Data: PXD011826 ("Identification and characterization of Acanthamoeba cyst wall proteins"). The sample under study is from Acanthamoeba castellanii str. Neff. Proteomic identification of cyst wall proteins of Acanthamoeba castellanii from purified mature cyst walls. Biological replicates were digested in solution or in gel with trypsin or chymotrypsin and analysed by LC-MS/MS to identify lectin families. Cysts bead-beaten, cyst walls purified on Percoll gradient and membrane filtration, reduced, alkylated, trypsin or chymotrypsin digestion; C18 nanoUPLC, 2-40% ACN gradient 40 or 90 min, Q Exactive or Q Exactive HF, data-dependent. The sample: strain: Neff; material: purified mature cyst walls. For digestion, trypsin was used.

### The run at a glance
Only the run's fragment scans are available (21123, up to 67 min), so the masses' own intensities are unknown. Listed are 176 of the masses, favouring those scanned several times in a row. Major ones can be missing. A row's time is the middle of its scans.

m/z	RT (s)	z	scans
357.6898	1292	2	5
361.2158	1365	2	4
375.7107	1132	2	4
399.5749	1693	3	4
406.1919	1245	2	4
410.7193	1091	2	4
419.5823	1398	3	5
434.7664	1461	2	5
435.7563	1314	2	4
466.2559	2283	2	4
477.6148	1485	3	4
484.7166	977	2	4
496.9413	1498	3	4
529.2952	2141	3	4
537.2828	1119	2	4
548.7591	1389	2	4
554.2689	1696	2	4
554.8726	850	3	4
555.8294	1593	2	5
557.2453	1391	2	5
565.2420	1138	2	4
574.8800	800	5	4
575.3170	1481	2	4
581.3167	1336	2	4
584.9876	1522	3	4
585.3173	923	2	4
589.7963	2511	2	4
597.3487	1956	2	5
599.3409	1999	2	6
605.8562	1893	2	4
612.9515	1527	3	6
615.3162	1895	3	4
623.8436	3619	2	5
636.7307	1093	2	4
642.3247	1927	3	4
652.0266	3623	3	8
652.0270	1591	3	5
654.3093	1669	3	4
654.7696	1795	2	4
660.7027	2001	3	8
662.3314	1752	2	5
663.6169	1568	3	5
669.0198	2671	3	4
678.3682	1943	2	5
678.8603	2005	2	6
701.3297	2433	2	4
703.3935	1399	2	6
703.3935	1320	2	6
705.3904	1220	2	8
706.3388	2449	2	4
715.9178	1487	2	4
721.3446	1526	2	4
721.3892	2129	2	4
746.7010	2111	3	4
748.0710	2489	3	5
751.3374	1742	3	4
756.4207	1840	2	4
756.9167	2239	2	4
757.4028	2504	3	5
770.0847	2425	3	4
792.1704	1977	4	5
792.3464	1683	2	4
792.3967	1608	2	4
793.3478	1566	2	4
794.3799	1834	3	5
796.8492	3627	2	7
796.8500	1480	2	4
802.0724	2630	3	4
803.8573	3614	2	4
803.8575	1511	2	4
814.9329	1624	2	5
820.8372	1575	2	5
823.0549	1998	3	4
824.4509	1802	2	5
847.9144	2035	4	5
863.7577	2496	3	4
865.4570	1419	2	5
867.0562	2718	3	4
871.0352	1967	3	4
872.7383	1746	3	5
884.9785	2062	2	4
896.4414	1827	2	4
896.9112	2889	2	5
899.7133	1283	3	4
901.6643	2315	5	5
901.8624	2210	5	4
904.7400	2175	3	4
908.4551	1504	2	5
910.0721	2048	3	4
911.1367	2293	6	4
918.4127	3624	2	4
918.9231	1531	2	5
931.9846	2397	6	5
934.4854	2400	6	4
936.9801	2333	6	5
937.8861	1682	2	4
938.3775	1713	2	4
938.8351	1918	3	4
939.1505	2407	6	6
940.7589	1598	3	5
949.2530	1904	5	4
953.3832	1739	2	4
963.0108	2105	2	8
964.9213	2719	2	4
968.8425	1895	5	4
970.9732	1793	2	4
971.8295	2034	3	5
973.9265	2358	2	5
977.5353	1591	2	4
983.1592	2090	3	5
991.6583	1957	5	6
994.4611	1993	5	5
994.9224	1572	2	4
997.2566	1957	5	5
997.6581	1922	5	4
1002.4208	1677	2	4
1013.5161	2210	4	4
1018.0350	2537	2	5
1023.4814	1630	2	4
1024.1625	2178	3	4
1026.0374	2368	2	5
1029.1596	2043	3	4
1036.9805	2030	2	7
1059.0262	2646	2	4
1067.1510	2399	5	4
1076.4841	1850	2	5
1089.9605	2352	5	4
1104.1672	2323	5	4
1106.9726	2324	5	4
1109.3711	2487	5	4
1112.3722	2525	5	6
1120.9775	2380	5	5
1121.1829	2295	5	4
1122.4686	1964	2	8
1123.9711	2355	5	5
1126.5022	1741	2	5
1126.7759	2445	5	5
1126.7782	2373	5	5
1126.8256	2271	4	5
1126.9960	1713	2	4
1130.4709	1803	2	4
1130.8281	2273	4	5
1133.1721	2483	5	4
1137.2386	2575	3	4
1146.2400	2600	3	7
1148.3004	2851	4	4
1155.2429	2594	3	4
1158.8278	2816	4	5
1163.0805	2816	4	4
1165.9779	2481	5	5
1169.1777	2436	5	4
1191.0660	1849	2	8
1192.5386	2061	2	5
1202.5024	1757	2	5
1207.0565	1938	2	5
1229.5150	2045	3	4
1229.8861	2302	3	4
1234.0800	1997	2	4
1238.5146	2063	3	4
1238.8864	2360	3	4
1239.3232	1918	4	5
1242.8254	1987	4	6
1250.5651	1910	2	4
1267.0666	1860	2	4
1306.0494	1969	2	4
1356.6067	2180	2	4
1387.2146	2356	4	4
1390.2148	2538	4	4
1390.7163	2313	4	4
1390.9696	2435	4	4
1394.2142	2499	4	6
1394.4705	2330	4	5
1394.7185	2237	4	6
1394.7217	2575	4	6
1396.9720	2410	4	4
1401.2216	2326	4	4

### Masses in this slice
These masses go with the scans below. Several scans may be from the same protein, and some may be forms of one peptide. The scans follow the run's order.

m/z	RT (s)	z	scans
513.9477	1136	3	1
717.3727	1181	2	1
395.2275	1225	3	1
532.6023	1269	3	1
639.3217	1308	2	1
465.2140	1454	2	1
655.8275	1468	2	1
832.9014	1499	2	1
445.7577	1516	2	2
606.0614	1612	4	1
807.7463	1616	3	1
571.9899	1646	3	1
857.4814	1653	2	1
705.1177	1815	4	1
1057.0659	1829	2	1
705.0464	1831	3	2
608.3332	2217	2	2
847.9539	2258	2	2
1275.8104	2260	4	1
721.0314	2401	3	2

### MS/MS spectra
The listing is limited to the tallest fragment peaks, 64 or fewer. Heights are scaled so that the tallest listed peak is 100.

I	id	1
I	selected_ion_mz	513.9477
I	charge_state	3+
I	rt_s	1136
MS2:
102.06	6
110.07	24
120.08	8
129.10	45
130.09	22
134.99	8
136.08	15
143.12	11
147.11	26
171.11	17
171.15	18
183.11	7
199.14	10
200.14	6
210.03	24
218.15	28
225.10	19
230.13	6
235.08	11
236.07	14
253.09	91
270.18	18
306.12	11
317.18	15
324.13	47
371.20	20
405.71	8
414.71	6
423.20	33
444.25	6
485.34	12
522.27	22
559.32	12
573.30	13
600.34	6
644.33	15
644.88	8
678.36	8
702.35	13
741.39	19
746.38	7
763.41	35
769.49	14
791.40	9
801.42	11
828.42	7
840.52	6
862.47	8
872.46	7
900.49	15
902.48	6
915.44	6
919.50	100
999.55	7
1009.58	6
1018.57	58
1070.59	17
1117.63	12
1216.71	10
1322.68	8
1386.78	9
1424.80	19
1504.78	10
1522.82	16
Peak identities:
imm E: 102.06
imm H: 110.07
y1-H2O: 129.10
y1-NH3: 130.09
imm Y: 136.08
internal AV-CO: 143.12
y1: 147.11
internal AV: 171.11
internal VV-CO: 171.15
internal VV: 199.14
y2-H2O: 200.14
y2: 218.15
a2: 225.10
b2-H2O: 235.08
b2: 253.09
internal AVV: 270.18
b3-H2O: 306.12
b3: 324.13
b4: 423.20
y4: 444.25
b5: 522.27
y10²⁺: 559.32
y5: 600.34
b7: 678.36
y6-NH3: 746.38
y6: 763.41
y7: 862.47
y8-NH3: 902.48
y8: 919.50
y9: 1018.57
y10: 1117.63
y11: 1216.71
b12: 1322.68
y13: 1424.80
Interpretation: DHAVVVGVYRPEAK
Assignment confidence: secure

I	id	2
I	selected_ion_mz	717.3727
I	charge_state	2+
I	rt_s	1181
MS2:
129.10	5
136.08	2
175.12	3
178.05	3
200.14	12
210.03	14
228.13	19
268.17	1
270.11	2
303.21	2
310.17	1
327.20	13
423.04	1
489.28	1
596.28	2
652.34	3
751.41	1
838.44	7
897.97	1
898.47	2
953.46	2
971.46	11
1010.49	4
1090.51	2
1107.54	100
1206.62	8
Peak identities:
imm Y: 136.08
y1: 175.12
a2: 200.14
b2: 228.13
internal PGD: 270.11
y2: 303.21
b3-NH3: 310.17
b3: 327.20
y4: 489.28
y5: 652.34
y6: 751.41
y7: 838.44
y9: 1010.49
y10-NH3: 1090.51
y10: 1107.54
y11: 1206.62
Interpretation: NLVPGDSVYGEKR
Assignment confidence: secure

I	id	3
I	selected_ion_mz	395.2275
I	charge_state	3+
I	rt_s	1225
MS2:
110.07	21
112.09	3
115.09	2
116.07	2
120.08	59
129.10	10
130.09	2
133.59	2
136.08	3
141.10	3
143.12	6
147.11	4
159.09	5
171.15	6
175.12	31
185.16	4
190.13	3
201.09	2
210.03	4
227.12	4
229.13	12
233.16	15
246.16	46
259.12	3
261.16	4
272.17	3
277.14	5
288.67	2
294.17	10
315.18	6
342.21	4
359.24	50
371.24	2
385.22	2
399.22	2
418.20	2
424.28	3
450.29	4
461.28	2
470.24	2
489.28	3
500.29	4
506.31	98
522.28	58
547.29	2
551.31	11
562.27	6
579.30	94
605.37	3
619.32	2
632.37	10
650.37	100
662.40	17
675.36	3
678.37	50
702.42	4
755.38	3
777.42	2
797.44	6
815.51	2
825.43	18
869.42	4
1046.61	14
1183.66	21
Peak identities:
imm H: 110.07
imm R-NH3: 112.09
imm F: 120.08
y1: 175.12
y2-NH3: 229.13
internal FI-CO: 233.16
y2: 246.16
internal FI: 261.16
b2-NH3: 277.14
b2: 294.17
y3-NH3: 342.21
y3: 359.24
internal RLD: 385.22
y4-NH3: 489.28
y4: 506.31
b4: 522.28
a5: 551.31
b5-NH3: 562.27
b5: 579.30
y5: 605.37
a6: 650.37
y6: 662.40
b6: 678.37
y7: 777.42
a7: 797.44
b7: 825.43
y9: 1046.61
prec: 1183.66
Interpretation: HRLDGVFIAR
Assignment confidence: secure

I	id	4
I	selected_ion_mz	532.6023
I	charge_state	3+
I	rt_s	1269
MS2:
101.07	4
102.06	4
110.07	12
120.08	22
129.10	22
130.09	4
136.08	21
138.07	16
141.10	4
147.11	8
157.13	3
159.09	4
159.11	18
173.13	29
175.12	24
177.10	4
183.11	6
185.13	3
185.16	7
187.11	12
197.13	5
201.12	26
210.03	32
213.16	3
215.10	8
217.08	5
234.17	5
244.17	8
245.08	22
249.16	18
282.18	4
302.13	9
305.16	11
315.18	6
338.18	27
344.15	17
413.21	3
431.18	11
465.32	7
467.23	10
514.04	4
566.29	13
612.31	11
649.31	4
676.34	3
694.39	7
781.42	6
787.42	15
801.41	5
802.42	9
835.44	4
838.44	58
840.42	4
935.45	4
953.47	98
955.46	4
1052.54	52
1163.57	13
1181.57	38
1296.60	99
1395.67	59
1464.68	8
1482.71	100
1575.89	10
Peak identities:
imm E: 102.06
imm Y: 136.08
internal SV-CO: 159.11
a2: 173.13
y1: 175.12
b2-H2O: 183.11
internal SV: 187.11
b2: 201.12
internal VD: 215.10
internal DE-CO: 217.08
internal DE: 245.08
b3-H2O: 282.18
internal SVD: 302.13
y2: 338.18
internal VDE: 344.15
internal SVDE: 431.18
y3: 467.23
y4: 566.29
y5: 694.39
y6: 781.42
y7: 838.44
y8: 953.47
y9: 1052.54
y10-H2O: 1163.57
y10: 1181.57
y11: 1296.60
y12: 1395.67
y13: 1482.71
Interpretation: ISVDEVDGSKVEYR
Assignment confidence: secure

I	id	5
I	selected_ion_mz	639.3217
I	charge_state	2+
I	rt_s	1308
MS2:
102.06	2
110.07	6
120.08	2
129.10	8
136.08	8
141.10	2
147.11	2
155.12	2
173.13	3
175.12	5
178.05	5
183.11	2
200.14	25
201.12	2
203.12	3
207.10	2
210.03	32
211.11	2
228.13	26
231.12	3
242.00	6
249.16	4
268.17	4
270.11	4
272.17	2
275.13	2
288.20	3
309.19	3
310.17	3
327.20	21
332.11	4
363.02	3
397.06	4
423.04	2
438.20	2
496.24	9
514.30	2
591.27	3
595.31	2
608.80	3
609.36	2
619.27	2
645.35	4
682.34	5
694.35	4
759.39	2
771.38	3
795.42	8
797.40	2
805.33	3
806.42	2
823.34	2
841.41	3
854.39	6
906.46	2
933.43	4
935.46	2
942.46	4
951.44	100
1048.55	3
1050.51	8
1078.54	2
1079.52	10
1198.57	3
Compared with scan 2, this peptide measures about 156.10 Da lighter. The peaks in common include that scan's b2 and b3. Shifted by that mass: scan 2's y2 to 147.11 (y1 here), y5 to 496.24 (y4 here), y6 to 595.31 (y5 here), y7 to 682.34 (y6 here), y9 to 854.39 (y8 here).
Peak identities:
imm E: 102.06
y1-H2O: 129.10
imm Y: 136.08
y1: 147.11
a2: 200.14
b2-NH3: 211.11
b2: 228.13
internal PGD: 270.11
b3-H2O: 309.19
b3-NH3: 310.17
b3: 327.20
y4: 496.24
y5: 595.31
internal PGDSVY: 619.27
y6: 682.34
y8: 854.39
y9-H2O: 933.43
y9: 951.44
y10: 1050.51
Interpretation: NLVPGDSVYGEK
Assignment confidence: secure

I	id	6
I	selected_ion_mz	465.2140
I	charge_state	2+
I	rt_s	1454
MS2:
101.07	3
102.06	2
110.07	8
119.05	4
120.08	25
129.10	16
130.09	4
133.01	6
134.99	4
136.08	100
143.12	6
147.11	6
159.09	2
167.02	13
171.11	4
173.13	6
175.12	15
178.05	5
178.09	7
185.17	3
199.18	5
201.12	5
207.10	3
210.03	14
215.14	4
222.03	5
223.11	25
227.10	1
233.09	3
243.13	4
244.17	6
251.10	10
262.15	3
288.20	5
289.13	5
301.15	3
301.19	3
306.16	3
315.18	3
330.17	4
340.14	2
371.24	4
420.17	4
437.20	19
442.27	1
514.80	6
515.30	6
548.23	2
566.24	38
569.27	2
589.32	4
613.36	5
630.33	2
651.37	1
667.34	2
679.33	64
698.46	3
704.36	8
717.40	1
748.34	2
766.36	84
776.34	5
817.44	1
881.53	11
Peak identities:
imm E: 102.06
imm Y: 136.08
internal SL-CO: 173.13
y1: 175.12
internal SL: 201.12
internal LE-CO: 215.14
a2: 223.11
b2-H2O: 233.09
internal LE: 243.13
b2: 251.10
y2-NH3: 289.13
y2: 306.16
internal SLE: 330.17
y3-NH3: 420.17
y3: 437.20
y4-H2O: 548.23
y4: 566.24
y5: 679.33
y6: 766.36
Interpretation: YSLEMMR
Assignment confidence: secure

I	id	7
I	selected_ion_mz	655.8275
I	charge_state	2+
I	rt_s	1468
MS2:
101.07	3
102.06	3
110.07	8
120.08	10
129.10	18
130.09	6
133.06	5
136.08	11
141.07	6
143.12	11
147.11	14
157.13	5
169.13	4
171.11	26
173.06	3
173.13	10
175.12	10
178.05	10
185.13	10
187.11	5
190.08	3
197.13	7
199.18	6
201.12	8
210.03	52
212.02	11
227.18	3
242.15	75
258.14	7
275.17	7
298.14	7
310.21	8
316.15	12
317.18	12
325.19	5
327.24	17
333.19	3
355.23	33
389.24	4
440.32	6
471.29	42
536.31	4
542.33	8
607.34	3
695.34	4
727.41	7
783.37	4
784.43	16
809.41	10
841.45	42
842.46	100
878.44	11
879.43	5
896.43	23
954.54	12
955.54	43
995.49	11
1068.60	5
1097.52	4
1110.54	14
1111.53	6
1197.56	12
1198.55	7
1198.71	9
Peak identities:
imm E: 102.06
imm F: 120.08
y1-H2O: 129.10
y1-NH3: 130.09
y1: 147.11
a2: 173.13
b2: 201.12
y2-H2O: 258.14
b3-H2O: 298.14
b3: 316.15
y3: 389.24
y4: 536.31
y5: 607.34
y7: 809.41
y8: 896.43
y9: 995.49
y10: 1110.54
y11: 1197.56
Interpretation: LSDVSSDAFLEK
Assignment confidence: secure

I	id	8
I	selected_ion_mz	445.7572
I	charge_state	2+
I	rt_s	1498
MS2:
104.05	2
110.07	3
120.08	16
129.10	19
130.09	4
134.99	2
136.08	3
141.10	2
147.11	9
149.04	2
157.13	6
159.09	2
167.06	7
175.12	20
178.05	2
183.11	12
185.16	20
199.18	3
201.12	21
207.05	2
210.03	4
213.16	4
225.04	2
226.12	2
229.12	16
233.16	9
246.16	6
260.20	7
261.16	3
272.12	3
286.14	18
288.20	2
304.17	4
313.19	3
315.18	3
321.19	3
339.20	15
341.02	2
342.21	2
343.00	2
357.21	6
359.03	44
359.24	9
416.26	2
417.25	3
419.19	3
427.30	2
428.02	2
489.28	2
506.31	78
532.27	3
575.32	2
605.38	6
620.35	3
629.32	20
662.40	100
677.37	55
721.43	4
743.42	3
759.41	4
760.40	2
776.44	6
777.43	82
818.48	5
Relative to scan 3, the neutral mass is about 293.16 Da lighter. Recurring here: that scan's y1, y2, y3, y4, y5, y6 and y7. Shifted by that mass: scan 3's b4 to 229.12 (b2 here), b5 to 286.14 (b3 here), b7 to 532.27 (b5 here).
Peak identities:
imm F: 120.08
y1: 175.12
a2: 201.12
b2: 229.12
internal FI-CO: 233.16
y2: 246.16
internal FI: 261.16
internal DGV: 272.12
b3: 286.14
internal GVF: 304.17
y3-NH3: 342.21
y3: 359.24
internal GVFI: 417.25
internal DGVF: 419.19
y4-NH3: 489.28
y4: 506.31
b5: 532.27
y5: 605.38
y6: 662.40
y7-H2O: 759.41
y7-NH3: 760.40
y7: 777.43
Interpretation: LDGVFIAR
Assignment confidence: secure

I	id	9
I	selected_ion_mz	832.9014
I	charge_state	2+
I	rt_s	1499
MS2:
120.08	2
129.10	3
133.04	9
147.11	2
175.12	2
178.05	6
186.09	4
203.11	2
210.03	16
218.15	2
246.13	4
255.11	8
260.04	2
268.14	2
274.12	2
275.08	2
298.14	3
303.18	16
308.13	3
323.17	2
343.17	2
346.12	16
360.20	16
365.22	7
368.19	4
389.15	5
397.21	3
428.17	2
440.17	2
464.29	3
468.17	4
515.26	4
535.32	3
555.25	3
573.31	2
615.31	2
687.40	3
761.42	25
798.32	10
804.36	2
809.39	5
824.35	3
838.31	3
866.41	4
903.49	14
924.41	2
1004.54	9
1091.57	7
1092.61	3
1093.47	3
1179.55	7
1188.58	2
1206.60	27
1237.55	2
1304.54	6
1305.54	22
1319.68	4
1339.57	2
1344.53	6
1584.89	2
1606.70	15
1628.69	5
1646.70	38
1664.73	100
Peak identities:
imm F: 120.08
y1-H2O: 129.10
imm C(cam): 133.04
y1: 147.11
b2: 186.09
y2: 218.15
internal APE: 298.14
b3: 346.12
y3: 365.22
internal C[Carbamidomethyl]ID: 389.15
internal PEAV: 397.21
y4: 464.29
y5: 535.32
internal PEAVFA: 615.31
y7: 761.42
y9: 903.49
y10: 1004.54
y11: 1091.57
y12: 1206.60
y13: 1319.68
Interpretation: ANC[Carbamidomethyl]IDSTAAPEAVFAK
Assignment confidence: secure

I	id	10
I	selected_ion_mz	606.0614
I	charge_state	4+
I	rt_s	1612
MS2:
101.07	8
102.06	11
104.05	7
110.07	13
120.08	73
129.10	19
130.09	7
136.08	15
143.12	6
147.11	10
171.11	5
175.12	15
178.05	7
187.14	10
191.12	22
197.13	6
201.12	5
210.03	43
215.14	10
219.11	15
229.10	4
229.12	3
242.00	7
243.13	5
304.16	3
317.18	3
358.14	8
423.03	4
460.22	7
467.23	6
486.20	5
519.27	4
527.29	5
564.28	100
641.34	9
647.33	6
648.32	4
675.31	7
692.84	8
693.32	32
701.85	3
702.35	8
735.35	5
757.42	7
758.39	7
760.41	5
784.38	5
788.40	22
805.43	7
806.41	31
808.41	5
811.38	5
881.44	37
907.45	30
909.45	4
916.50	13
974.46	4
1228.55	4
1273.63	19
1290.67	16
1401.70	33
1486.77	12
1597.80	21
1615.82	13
Peak identities:
imm Q: 101.07
imm E: 102.06
imm M: 104.05
imm F: 120.08
imm Y: 136.08
y1: 175.12
internal IT-CO: 187.14
b3-NH3²⁺: 191.12
internal IT-H2O: 197.13
internal IT: 215.14
internal PM: 229.10
internal LE: 243.13
y2: 304.16
internal PME: 358.14
y3: 467.23
internal PMEQ: 486.20
b4: 527.29
y4: 564.28
b5: 641.34
y5-H2O: 675.31
b11-NH3²⁺: 692.84
y5: 693.32
a6: 760.41
b6: 788.40
y6: 806.41
b13²⁺: 808.41
y7: 907.45
b7: 916.50
b10: 1273.63
b11: 1401.70
b13-H2O: 1597.80
b13: 1615.82
Interpretation: LRQENFKPMEQITLEPYER
Assignment confidence: secure

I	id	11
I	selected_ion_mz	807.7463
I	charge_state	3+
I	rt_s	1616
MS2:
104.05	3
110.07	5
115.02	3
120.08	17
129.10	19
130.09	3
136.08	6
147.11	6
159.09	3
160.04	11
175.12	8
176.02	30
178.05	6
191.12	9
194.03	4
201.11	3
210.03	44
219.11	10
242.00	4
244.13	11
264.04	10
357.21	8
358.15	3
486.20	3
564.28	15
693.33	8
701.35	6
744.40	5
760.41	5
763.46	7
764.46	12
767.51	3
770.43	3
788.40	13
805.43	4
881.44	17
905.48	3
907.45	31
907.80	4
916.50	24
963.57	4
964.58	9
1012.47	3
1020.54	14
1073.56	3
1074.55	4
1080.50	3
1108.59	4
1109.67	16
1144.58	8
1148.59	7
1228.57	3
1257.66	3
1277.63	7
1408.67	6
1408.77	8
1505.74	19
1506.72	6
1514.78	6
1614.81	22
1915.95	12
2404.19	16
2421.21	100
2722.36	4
Same neutral mass as scan 10, in a different charge state and at about the same time. The peaks in common include scan 10's b6, b7, y1, y4, y5 and y7.
Peak identities:
imm M: 104.05
imm F: 120.08
imm Y: 136.08
y1: 175.12
b3-NH3²⁺: 191.12
internal PME: 358.15
internal PMEQ: 486.20
y4: 564.28
y5: 693.33
b11²⁺: 701.35
a6: 760.41
b6: 788.40
y7: 907.45
b7: 916.50
y8: 1020.54
b9: 1144.58
y9: 1148.59
y10: 1277.63
y11: 1408.67
y12: 1505.74
b12: 1514.78
Interpretation: LRQENFKPMEQITLEPYER
Assignment confidence: secure

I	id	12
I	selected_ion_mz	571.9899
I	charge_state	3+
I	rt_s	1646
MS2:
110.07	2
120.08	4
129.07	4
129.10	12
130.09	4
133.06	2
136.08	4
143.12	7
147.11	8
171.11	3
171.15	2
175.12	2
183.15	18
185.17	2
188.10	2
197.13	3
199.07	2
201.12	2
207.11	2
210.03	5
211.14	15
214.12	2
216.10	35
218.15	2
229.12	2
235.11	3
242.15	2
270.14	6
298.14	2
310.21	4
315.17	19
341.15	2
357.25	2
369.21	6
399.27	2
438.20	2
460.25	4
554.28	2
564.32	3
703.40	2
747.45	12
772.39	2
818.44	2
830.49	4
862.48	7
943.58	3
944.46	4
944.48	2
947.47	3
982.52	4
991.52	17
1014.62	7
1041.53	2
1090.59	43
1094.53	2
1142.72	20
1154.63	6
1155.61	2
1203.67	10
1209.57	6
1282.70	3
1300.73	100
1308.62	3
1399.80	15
Peak identities:
y1-H2O: 129.10
y1-NH3: 130.09
imm Y: 136.08
y1: 147.11
internal PI-CO: 183.15
a2: 188.10
internal VP: 197.13
b2-NH3: 199.07
internal VE-CO: 201.12
internal PI: 211.14
internal NV: 214.12
b2: 216.10
internal VE: 229.12
b3-NH3: 298.14
internal VPI: 310.21
b3: 315.17
y3: 357.25
internal PIVED: 554.28
y6: 747.45
y7: 862.48
y8: 991.52
y9: 1090.59
y10: 1203.67
y11: 1300.73
y12: 1399.80
Interpretation: TNVVPIVEDARYPLK
Assignment confidence: secure

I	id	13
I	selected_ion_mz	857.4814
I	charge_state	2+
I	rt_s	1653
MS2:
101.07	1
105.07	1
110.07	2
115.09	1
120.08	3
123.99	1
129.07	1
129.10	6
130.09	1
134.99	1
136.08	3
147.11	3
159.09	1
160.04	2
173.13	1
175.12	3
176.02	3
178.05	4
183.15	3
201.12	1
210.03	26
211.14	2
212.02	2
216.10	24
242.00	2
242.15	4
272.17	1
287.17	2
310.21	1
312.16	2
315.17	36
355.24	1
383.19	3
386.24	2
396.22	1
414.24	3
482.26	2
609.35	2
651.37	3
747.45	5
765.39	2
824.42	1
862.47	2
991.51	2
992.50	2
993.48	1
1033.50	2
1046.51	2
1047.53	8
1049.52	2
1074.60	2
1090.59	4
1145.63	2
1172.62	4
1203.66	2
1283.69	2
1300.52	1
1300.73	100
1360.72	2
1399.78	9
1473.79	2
Same neutral mass as scan 12, in a different charge state and at about the same time. The peaks in common include scan 12's b2, b3, y1, y6, y8, y9 and y11.
Peak identities:
y1-H2O: 129.10
y1-NH3: 130.09
imm Y: 136.08
y1: 147.11
internal PI-CO: 183.15
internal PI: 211.14
b2: 216.10
a3: 287.17
internal VPI: 310.21
b3: 315.17
a4: 386.24
b4-H2O: 396.22
b4: 414.24
y6: 747.45
y8: 991.51
y9: 1090.59
y11: 1300.73
Interpretation: TNVVPIVEDARYPLK
Assignment confidence: secure

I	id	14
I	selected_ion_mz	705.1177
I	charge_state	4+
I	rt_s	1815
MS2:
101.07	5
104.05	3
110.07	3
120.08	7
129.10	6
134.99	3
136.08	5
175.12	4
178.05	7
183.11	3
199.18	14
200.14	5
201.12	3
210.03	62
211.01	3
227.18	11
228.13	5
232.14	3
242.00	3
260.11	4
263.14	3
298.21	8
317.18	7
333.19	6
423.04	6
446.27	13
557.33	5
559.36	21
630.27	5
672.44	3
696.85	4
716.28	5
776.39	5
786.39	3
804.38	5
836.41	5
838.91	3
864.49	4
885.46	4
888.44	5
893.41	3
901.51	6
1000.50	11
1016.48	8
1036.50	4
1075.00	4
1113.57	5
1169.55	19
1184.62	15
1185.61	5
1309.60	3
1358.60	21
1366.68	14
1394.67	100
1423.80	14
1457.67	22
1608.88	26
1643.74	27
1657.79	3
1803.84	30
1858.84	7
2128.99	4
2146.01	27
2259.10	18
Peak identities:
imm Q: 101.07
y1: 175.12
internal LL-CO: 199.18
internal NL-CO: 200.14
internal LL: 227.18
internal NL: 228.13
y2: 232.14
y3: 333.19
y4: 446.27
y5: 559.36
y6: 672.44
b6: 716.28
b14-NH3²⁺: 786.39
b16-H2O²⁺: 893.41
y8: 901.51
b18²⁺: 1016.48
b10: 1169.55
a12: 1366.68
b12: 1394.67
y13: 1423.80
b15-H2O: 1657.79
b16: 1803.84
b19-NH3: 2128.99
b19: 2146.01
b20: 2259.10
Interpretation: RGEEEDSRPLPQPPSQLDNLLITGR
Assignment confidence: secure

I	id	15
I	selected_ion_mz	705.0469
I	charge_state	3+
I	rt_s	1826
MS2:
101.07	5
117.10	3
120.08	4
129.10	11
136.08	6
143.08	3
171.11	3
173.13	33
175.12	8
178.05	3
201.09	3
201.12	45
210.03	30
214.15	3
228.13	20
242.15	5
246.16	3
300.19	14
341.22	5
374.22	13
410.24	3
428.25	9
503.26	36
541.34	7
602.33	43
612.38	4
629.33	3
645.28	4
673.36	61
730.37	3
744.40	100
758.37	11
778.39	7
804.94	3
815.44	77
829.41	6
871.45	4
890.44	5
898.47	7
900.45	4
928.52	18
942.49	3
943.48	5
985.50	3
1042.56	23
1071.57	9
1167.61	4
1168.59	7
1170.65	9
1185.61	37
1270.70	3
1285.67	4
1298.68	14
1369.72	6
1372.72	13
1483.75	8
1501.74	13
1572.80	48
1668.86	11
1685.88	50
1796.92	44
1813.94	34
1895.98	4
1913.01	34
Peak identities:
imm Q: 101.07
internal AA: 143.08
internal AV: 171.11
a2: 173.13
y1: 175.12
internal AE: 201.09
b2: 201.12
internal QL-CO: 214.15
internal VQ: 228.13
internal QL: 242.15
y2: 246.16
b3: 300.19
internal LVQ: 341.22
y3: 374.22
b4-H2O: 410.24
b4: 428.25
y4: 503.26
b5: 541.34
y5: 602.33
y6: 673.36
y7: 744.40
y15-NH3²⁺: 778.39
y8: 815.44
y17-H2O²⁺: 898.47
y9: 928.52
b9: 943.48
y10: 1042.56
b10: 1071.57
b11-H2O: 1167.61
b11-NH3: 1168.59
y11: 1170.65
b11: 1185.61
b13: 1369.72
y13: 1372.72
y14-H2O: 1483.75
y15: 1572.80
y16-NH3: 1668.86
y16: 1685.88
y17-NH3: 1796.92
y17: 1813.94
y18-NH3: 1895.98
y18: 1913.01
Interpretation: SLVQLAESDKNLAAAVEQAR
Assignment confidence: secure

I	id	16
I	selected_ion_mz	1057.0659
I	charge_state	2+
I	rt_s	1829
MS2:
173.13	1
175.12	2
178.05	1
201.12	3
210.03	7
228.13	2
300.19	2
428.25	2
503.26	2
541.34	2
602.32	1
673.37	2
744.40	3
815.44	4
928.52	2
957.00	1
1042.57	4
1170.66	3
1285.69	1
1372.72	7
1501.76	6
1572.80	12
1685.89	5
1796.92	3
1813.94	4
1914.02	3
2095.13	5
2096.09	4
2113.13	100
The same neutral mass as scan 15, in a different charge state and at about the same time. Recurring here: scan 15's y8, y9, y10, y11, y13, y15, y16 and y17.
Peak identities:
a2: 173.13
y1: 175.12
b2: 201.12
b3: 300.19
b4: 428.25
y4: 503.26
b5: 541.34
y5: 602.32
y6: 673.37
y7: 744.40
y8: 815.44
y9: 928.52
y10: 1042.57
y11: 1170.66
y12: 1285.69
y13: 1372.72
y14: 1501.76
y15: 1572.80
y16: 1685.89
y17-NH3: 1796.92
y17: 1813.94
prec: 2113.13
Interpretation: SLVQLAESDKNLAAAVEQAR
Assignment confidence: secure

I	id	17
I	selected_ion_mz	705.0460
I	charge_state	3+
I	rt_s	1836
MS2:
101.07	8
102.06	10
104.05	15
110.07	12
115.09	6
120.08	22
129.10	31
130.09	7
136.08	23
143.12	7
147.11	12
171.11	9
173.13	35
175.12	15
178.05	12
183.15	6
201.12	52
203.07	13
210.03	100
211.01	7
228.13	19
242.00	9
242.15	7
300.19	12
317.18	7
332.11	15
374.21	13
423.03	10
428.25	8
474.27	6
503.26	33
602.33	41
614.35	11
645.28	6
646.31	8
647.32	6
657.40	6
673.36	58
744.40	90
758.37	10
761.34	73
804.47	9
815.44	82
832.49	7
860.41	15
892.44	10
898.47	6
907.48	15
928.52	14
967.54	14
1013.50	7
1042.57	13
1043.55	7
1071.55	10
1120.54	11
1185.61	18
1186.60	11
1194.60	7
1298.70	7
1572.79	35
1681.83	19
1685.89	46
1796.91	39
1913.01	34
Same neutral mass as scan 16, in a different charge state and at about the same time. Shared peaks include that scan's y5, y6, y7, y8, y9, y10, y15 and y16.
Peak identities:
imm Q: 101.07
imm E: 102.06
internal AV-CO: 143.12
internal AV: 171.11
a2: 173.13
y1: 175.12
b2: 201.12
internal SD: 203.07
internal VQ: 228.13
internal QL: 242.15
b3: 300.19
internal ESD: 332.11
y3: 374.21
b4: 428.25
y4: 503.26
y5: 602.33
y6: 673.36
y7: 744.40
y8: 815.44
y17-H2O²⁺: 898.47
y17²⁺: 907.48
y9: 928.52
y10: 1042.57
b11: 1185.61
b12: 1298.70
y15: 1572.79
y16: 1685.89
y17-NH3: 1796.91
y18: 1913.01
Interpretation: SLVQLAESDKNLAAAVEQAR
Assignment confidence: secure

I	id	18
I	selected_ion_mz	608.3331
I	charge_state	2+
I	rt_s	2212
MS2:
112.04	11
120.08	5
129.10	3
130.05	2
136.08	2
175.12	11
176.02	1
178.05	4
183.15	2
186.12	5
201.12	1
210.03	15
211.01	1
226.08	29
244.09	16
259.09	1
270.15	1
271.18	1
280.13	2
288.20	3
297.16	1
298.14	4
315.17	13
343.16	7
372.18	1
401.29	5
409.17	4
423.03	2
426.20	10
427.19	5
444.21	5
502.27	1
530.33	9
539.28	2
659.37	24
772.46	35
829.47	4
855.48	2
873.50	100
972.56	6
Peak identities:
b1: 130.05
y1: 175.12
internal VT: 201.12
b2-H2O: 226.08
b2: 244.09
internal EE: 259.09
y2-NH3: 271.18
y2: 288.20
a3: 315.17
b3: 343.16
internal LEE: 372.18
y3: 401.29
b4-H2O: 426.20
b4-NH3: 427.19
b4: 444.21
y4: 530.33
b5-H2O: 539.28
y5: 659.37
y6: 772.46
y7: 873.50
Interpretation: [Acetyl]-SNVTLEELLR
Assignment confidence: secure

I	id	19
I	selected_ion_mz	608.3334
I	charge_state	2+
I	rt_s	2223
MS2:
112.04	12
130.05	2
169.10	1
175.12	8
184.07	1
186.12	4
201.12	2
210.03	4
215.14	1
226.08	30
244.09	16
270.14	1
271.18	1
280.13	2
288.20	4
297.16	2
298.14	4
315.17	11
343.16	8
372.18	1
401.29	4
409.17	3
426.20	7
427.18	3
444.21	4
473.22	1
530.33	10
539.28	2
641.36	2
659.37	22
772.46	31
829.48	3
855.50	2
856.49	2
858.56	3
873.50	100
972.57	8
The same precursor as scan 18 and at about the same time. The peaks in common include scan 18's b4, y1, y2, y3, y4, y5, y6 and y7.
Peak identities:
b1: 130.05
y1: 175.12
internal VT: 201.12
internal TL: 215.14
b2-H2O: 226.08
b2: 244.09
y2-NH3: 271.18
y2: 288.20
a3: 315.17
b3: 343.16
internal LEE: 372.18
y3: 401.29
b4-H2O: 426.20
b4-NH3: 427.18
b4: 444.21
internal TLEE: 473.22
y4: 530.33
b5-H2O: 539.28
y5-H2O: 641.36
y5: 659.37
y6: 772.46
y7-H2O: 855.50
y7: 873.50
y8: 972.57
Interpretation: [Acetyl]-SNVTLEELLR
Assignment confidence: secure

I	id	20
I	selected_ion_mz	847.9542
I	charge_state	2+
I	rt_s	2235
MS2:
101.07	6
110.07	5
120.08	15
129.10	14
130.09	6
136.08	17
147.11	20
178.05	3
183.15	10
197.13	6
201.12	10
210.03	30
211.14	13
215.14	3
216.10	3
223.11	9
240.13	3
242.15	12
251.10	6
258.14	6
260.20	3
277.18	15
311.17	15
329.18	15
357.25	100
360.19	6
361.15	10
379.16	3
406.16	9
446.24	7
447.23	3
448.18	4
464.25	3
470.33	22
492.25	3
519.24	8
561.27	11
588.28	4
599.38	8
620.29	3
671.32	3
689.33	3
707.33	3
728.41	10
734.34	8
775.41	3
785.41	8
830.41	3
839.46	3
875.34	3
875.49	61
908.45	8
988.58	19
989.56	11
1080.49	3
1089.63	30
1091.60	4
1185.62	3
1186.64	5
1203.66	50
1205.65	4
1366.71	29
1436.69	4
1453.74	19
Peak identities:
a2: 101.07
imm F: 120.08
y1-H2O: 129.10
y1-NH3: 130.09
imm Y: 136.08
y1: 147.11
internal IP-CO: 183.15
internal TI-H2O: 197.13
internal LS: 201.12
internal IP: 211.14
internal TI: 215.14
internal NT: 216.10
internal SY-CO: 223.11
internal GLS-H2O: 240.13
b3: 242.15
internal SY: 251.10
internal GLS: 258.14
y2: 260.20
b4-H2O: 311.17
b4: 329.18
y3: 357.25
internal YNT-H2O: 361.15
internal YNT: 379.16
internal FEE: 406.16
a5: 464.25
y4: 470.33
b5: 492.25
internal IFEE: 519.24
b6-H2O: 588.28
y5: 599.38
b7-H2O: 689.33
b7: 707.33
y6: 728.41
y13-NH3²⁺: 775.41
y7: 875.49
y8: 988.58
y9: 1089.63
y10-NH3: 1186.64
y10: 1203.66
y11: 1366.71
y12: 1453.74
Interpretation: AGLSYNTIFEEIPIK
Assignment confidence: secure

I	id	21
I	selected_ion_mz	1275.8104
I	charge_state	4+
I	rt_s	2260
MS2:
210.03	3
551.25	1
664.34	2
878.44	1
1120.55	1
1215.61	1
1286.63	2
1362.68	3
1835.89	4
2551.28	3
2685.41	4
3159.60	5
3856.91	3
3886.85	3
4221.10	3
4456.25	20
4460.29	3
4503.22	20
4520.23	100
Peak identities: none made
Interpretation: no peptide assigned

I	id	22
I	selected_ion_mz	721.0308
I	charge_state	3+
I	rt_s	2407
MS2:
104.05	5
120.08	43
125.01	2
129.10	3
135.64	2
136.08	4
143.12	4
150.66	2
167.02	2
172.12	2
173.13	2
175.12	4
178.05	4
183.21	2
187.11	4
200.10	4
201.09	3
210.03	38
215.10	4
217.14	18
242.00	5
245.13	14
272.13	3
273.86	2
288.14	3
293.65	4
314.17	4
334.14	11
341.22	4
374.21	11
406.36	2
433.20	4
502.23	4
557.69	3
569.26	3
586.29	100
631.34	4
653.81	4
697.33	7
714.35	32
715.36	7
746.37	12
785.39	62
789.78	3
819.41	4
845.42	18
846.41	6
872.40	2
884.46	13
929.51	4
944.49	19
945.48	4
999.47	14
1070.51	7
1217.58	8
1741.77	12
Peak identities:
imm M: 104.05
imm F: 120.08
y1: 175.12
internal VD-CO: 187.11
internal AQ: 200.10
internal VD: 215.10
a2: 217.14
b2: 245.13
y5²⁺: 293.65
internal VDV: 314.17
internal FAD: 334.14
y3: 374.21
y5-NH3: 569.26
y5: 586.29
b6: 631.34
y6-NH3: 697.33
y6: 714.35
prec-NH3³⁺: 715.36
b7: 746.37
y7: 785.39
b8: 845.42
y8: 884.46
b9: 944.49
y9: 999.47
y10: 1070.51
y11: 1217.58
Interpretation: MLVGMVDVVFADVAQPDQAR
Assignment confidence: secure

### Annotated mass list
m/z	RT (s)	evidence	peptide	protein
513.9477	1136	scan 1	DHAVVVGVYRPEAK	rRNA 2'-O-methyltransferase fibrillarin (L8GIQ2)
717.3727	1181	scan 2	NLVPGDSVYGEKR	rRNA 2'-O-methyltransferase fibrillarin (L8GIQ2)
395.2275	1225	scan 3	HRLDGVFIAR	rRNA 2'-O-methyltransferase fibrillarin (L8GIQ2)
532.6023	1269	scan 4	ISVDEVDGSKVEYR	rRNA 2'-O-methyltransferase fibrillarin (L8GIQ2)
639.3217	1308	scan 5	NLVPGDSVYGEK	rRNA 2'-O-methyltransferase fibrillarin (L8GIQ2)
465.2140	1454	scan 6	YSLEMMR	Eukaryotic translation initiation factor 3 subunit H (L8HAJ3)
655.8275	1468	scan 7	LSDVSSDAFLEK	Eukaryotic translation initiation factor 3 subunit H (L8HAJ3)
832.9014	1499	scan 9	ANC[Carbamidomethyl]IDSTAAPEAVFAK	rRNA 2'-O-methyltransferase fibrillarin (L8GIQ2)
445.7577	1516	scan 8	LDGVFIAR	rRNA 2'-O-methyltransferase fibrillarin (L8GIQ2)
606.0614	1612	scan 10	LRQENFKPMEQITLEPYER	rRNA 2'-O-methyltransferase fibrillarin (L8GIQ2)
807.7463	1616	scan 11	LRQENFKPMEQITLEPYER	rRNA 2'-O-methyltransferase fibrillarin (L8GIQ2)
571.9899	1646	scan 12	TNVVPIVEDARYPLK	rRNA 2'-O-methyltransferase fibrillarin (L8GIQ2)
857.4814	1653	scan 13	TNVVPIVEDARYPLK	rRNA 2'-O-methyltransferase fibrillarin (L8GIQ2)
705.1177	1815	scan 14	RGEEEDSRPLPQPPSQLDNLLITGR	Eukaryotic translation initiation factor 3 subunit H (L8HAJ3)
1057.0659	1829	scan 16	SLVQLAESDKNLAAAVEQAR	Uncharacterized protein (L8HGM6)
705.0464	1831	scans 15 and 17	SLVQLAESDKNLAAAVEQAR	Uncharacterized protein (L8HGM6)
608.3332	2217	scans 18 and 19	[Acetyl]-SNVTLEELLR	Uncharacterized protein (L8HGM6)
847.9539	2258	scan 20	AGLSYNTIFEEIPIK	Eukaryotic translation initiation factor 3 subunit H (L8HAJ3)
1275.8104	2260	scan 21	unknown	-
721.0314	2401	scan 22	MLVGMVDVVFADVAQPDQAR	rRNA 2'-O-methyltransferase fibrillarin (L8GIQ2)

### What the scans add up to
- Scans 1, 2, 3, 4, 5, 8, 9, 10, 11, 12, 13 and 22: 10 peptides of rRNA 2'-O-methyltransferase fibrillarin (ACA1_025690, L8GIQ2). These scans cover residues 78-87, 97-123, 196-210, 213-232, 254-269 and 274-306 of its 307 residues.
- Scans 6, 7, 14 and 20: 4 peptides of Eukaryotic translation initiation factor 3 subunit H (ACA1_142300, L8HAJ3). These scans cover residues 96-102, 187-201, 230-241 and 274-298 of its 342 residues.
- Scans 15, 16, 17, 18 and 19: 2 peptides of Uncharacterized protein (ACA1_356170, L8HGM6). These scans cover residues 2-11 and 17-36 of its 112 residues.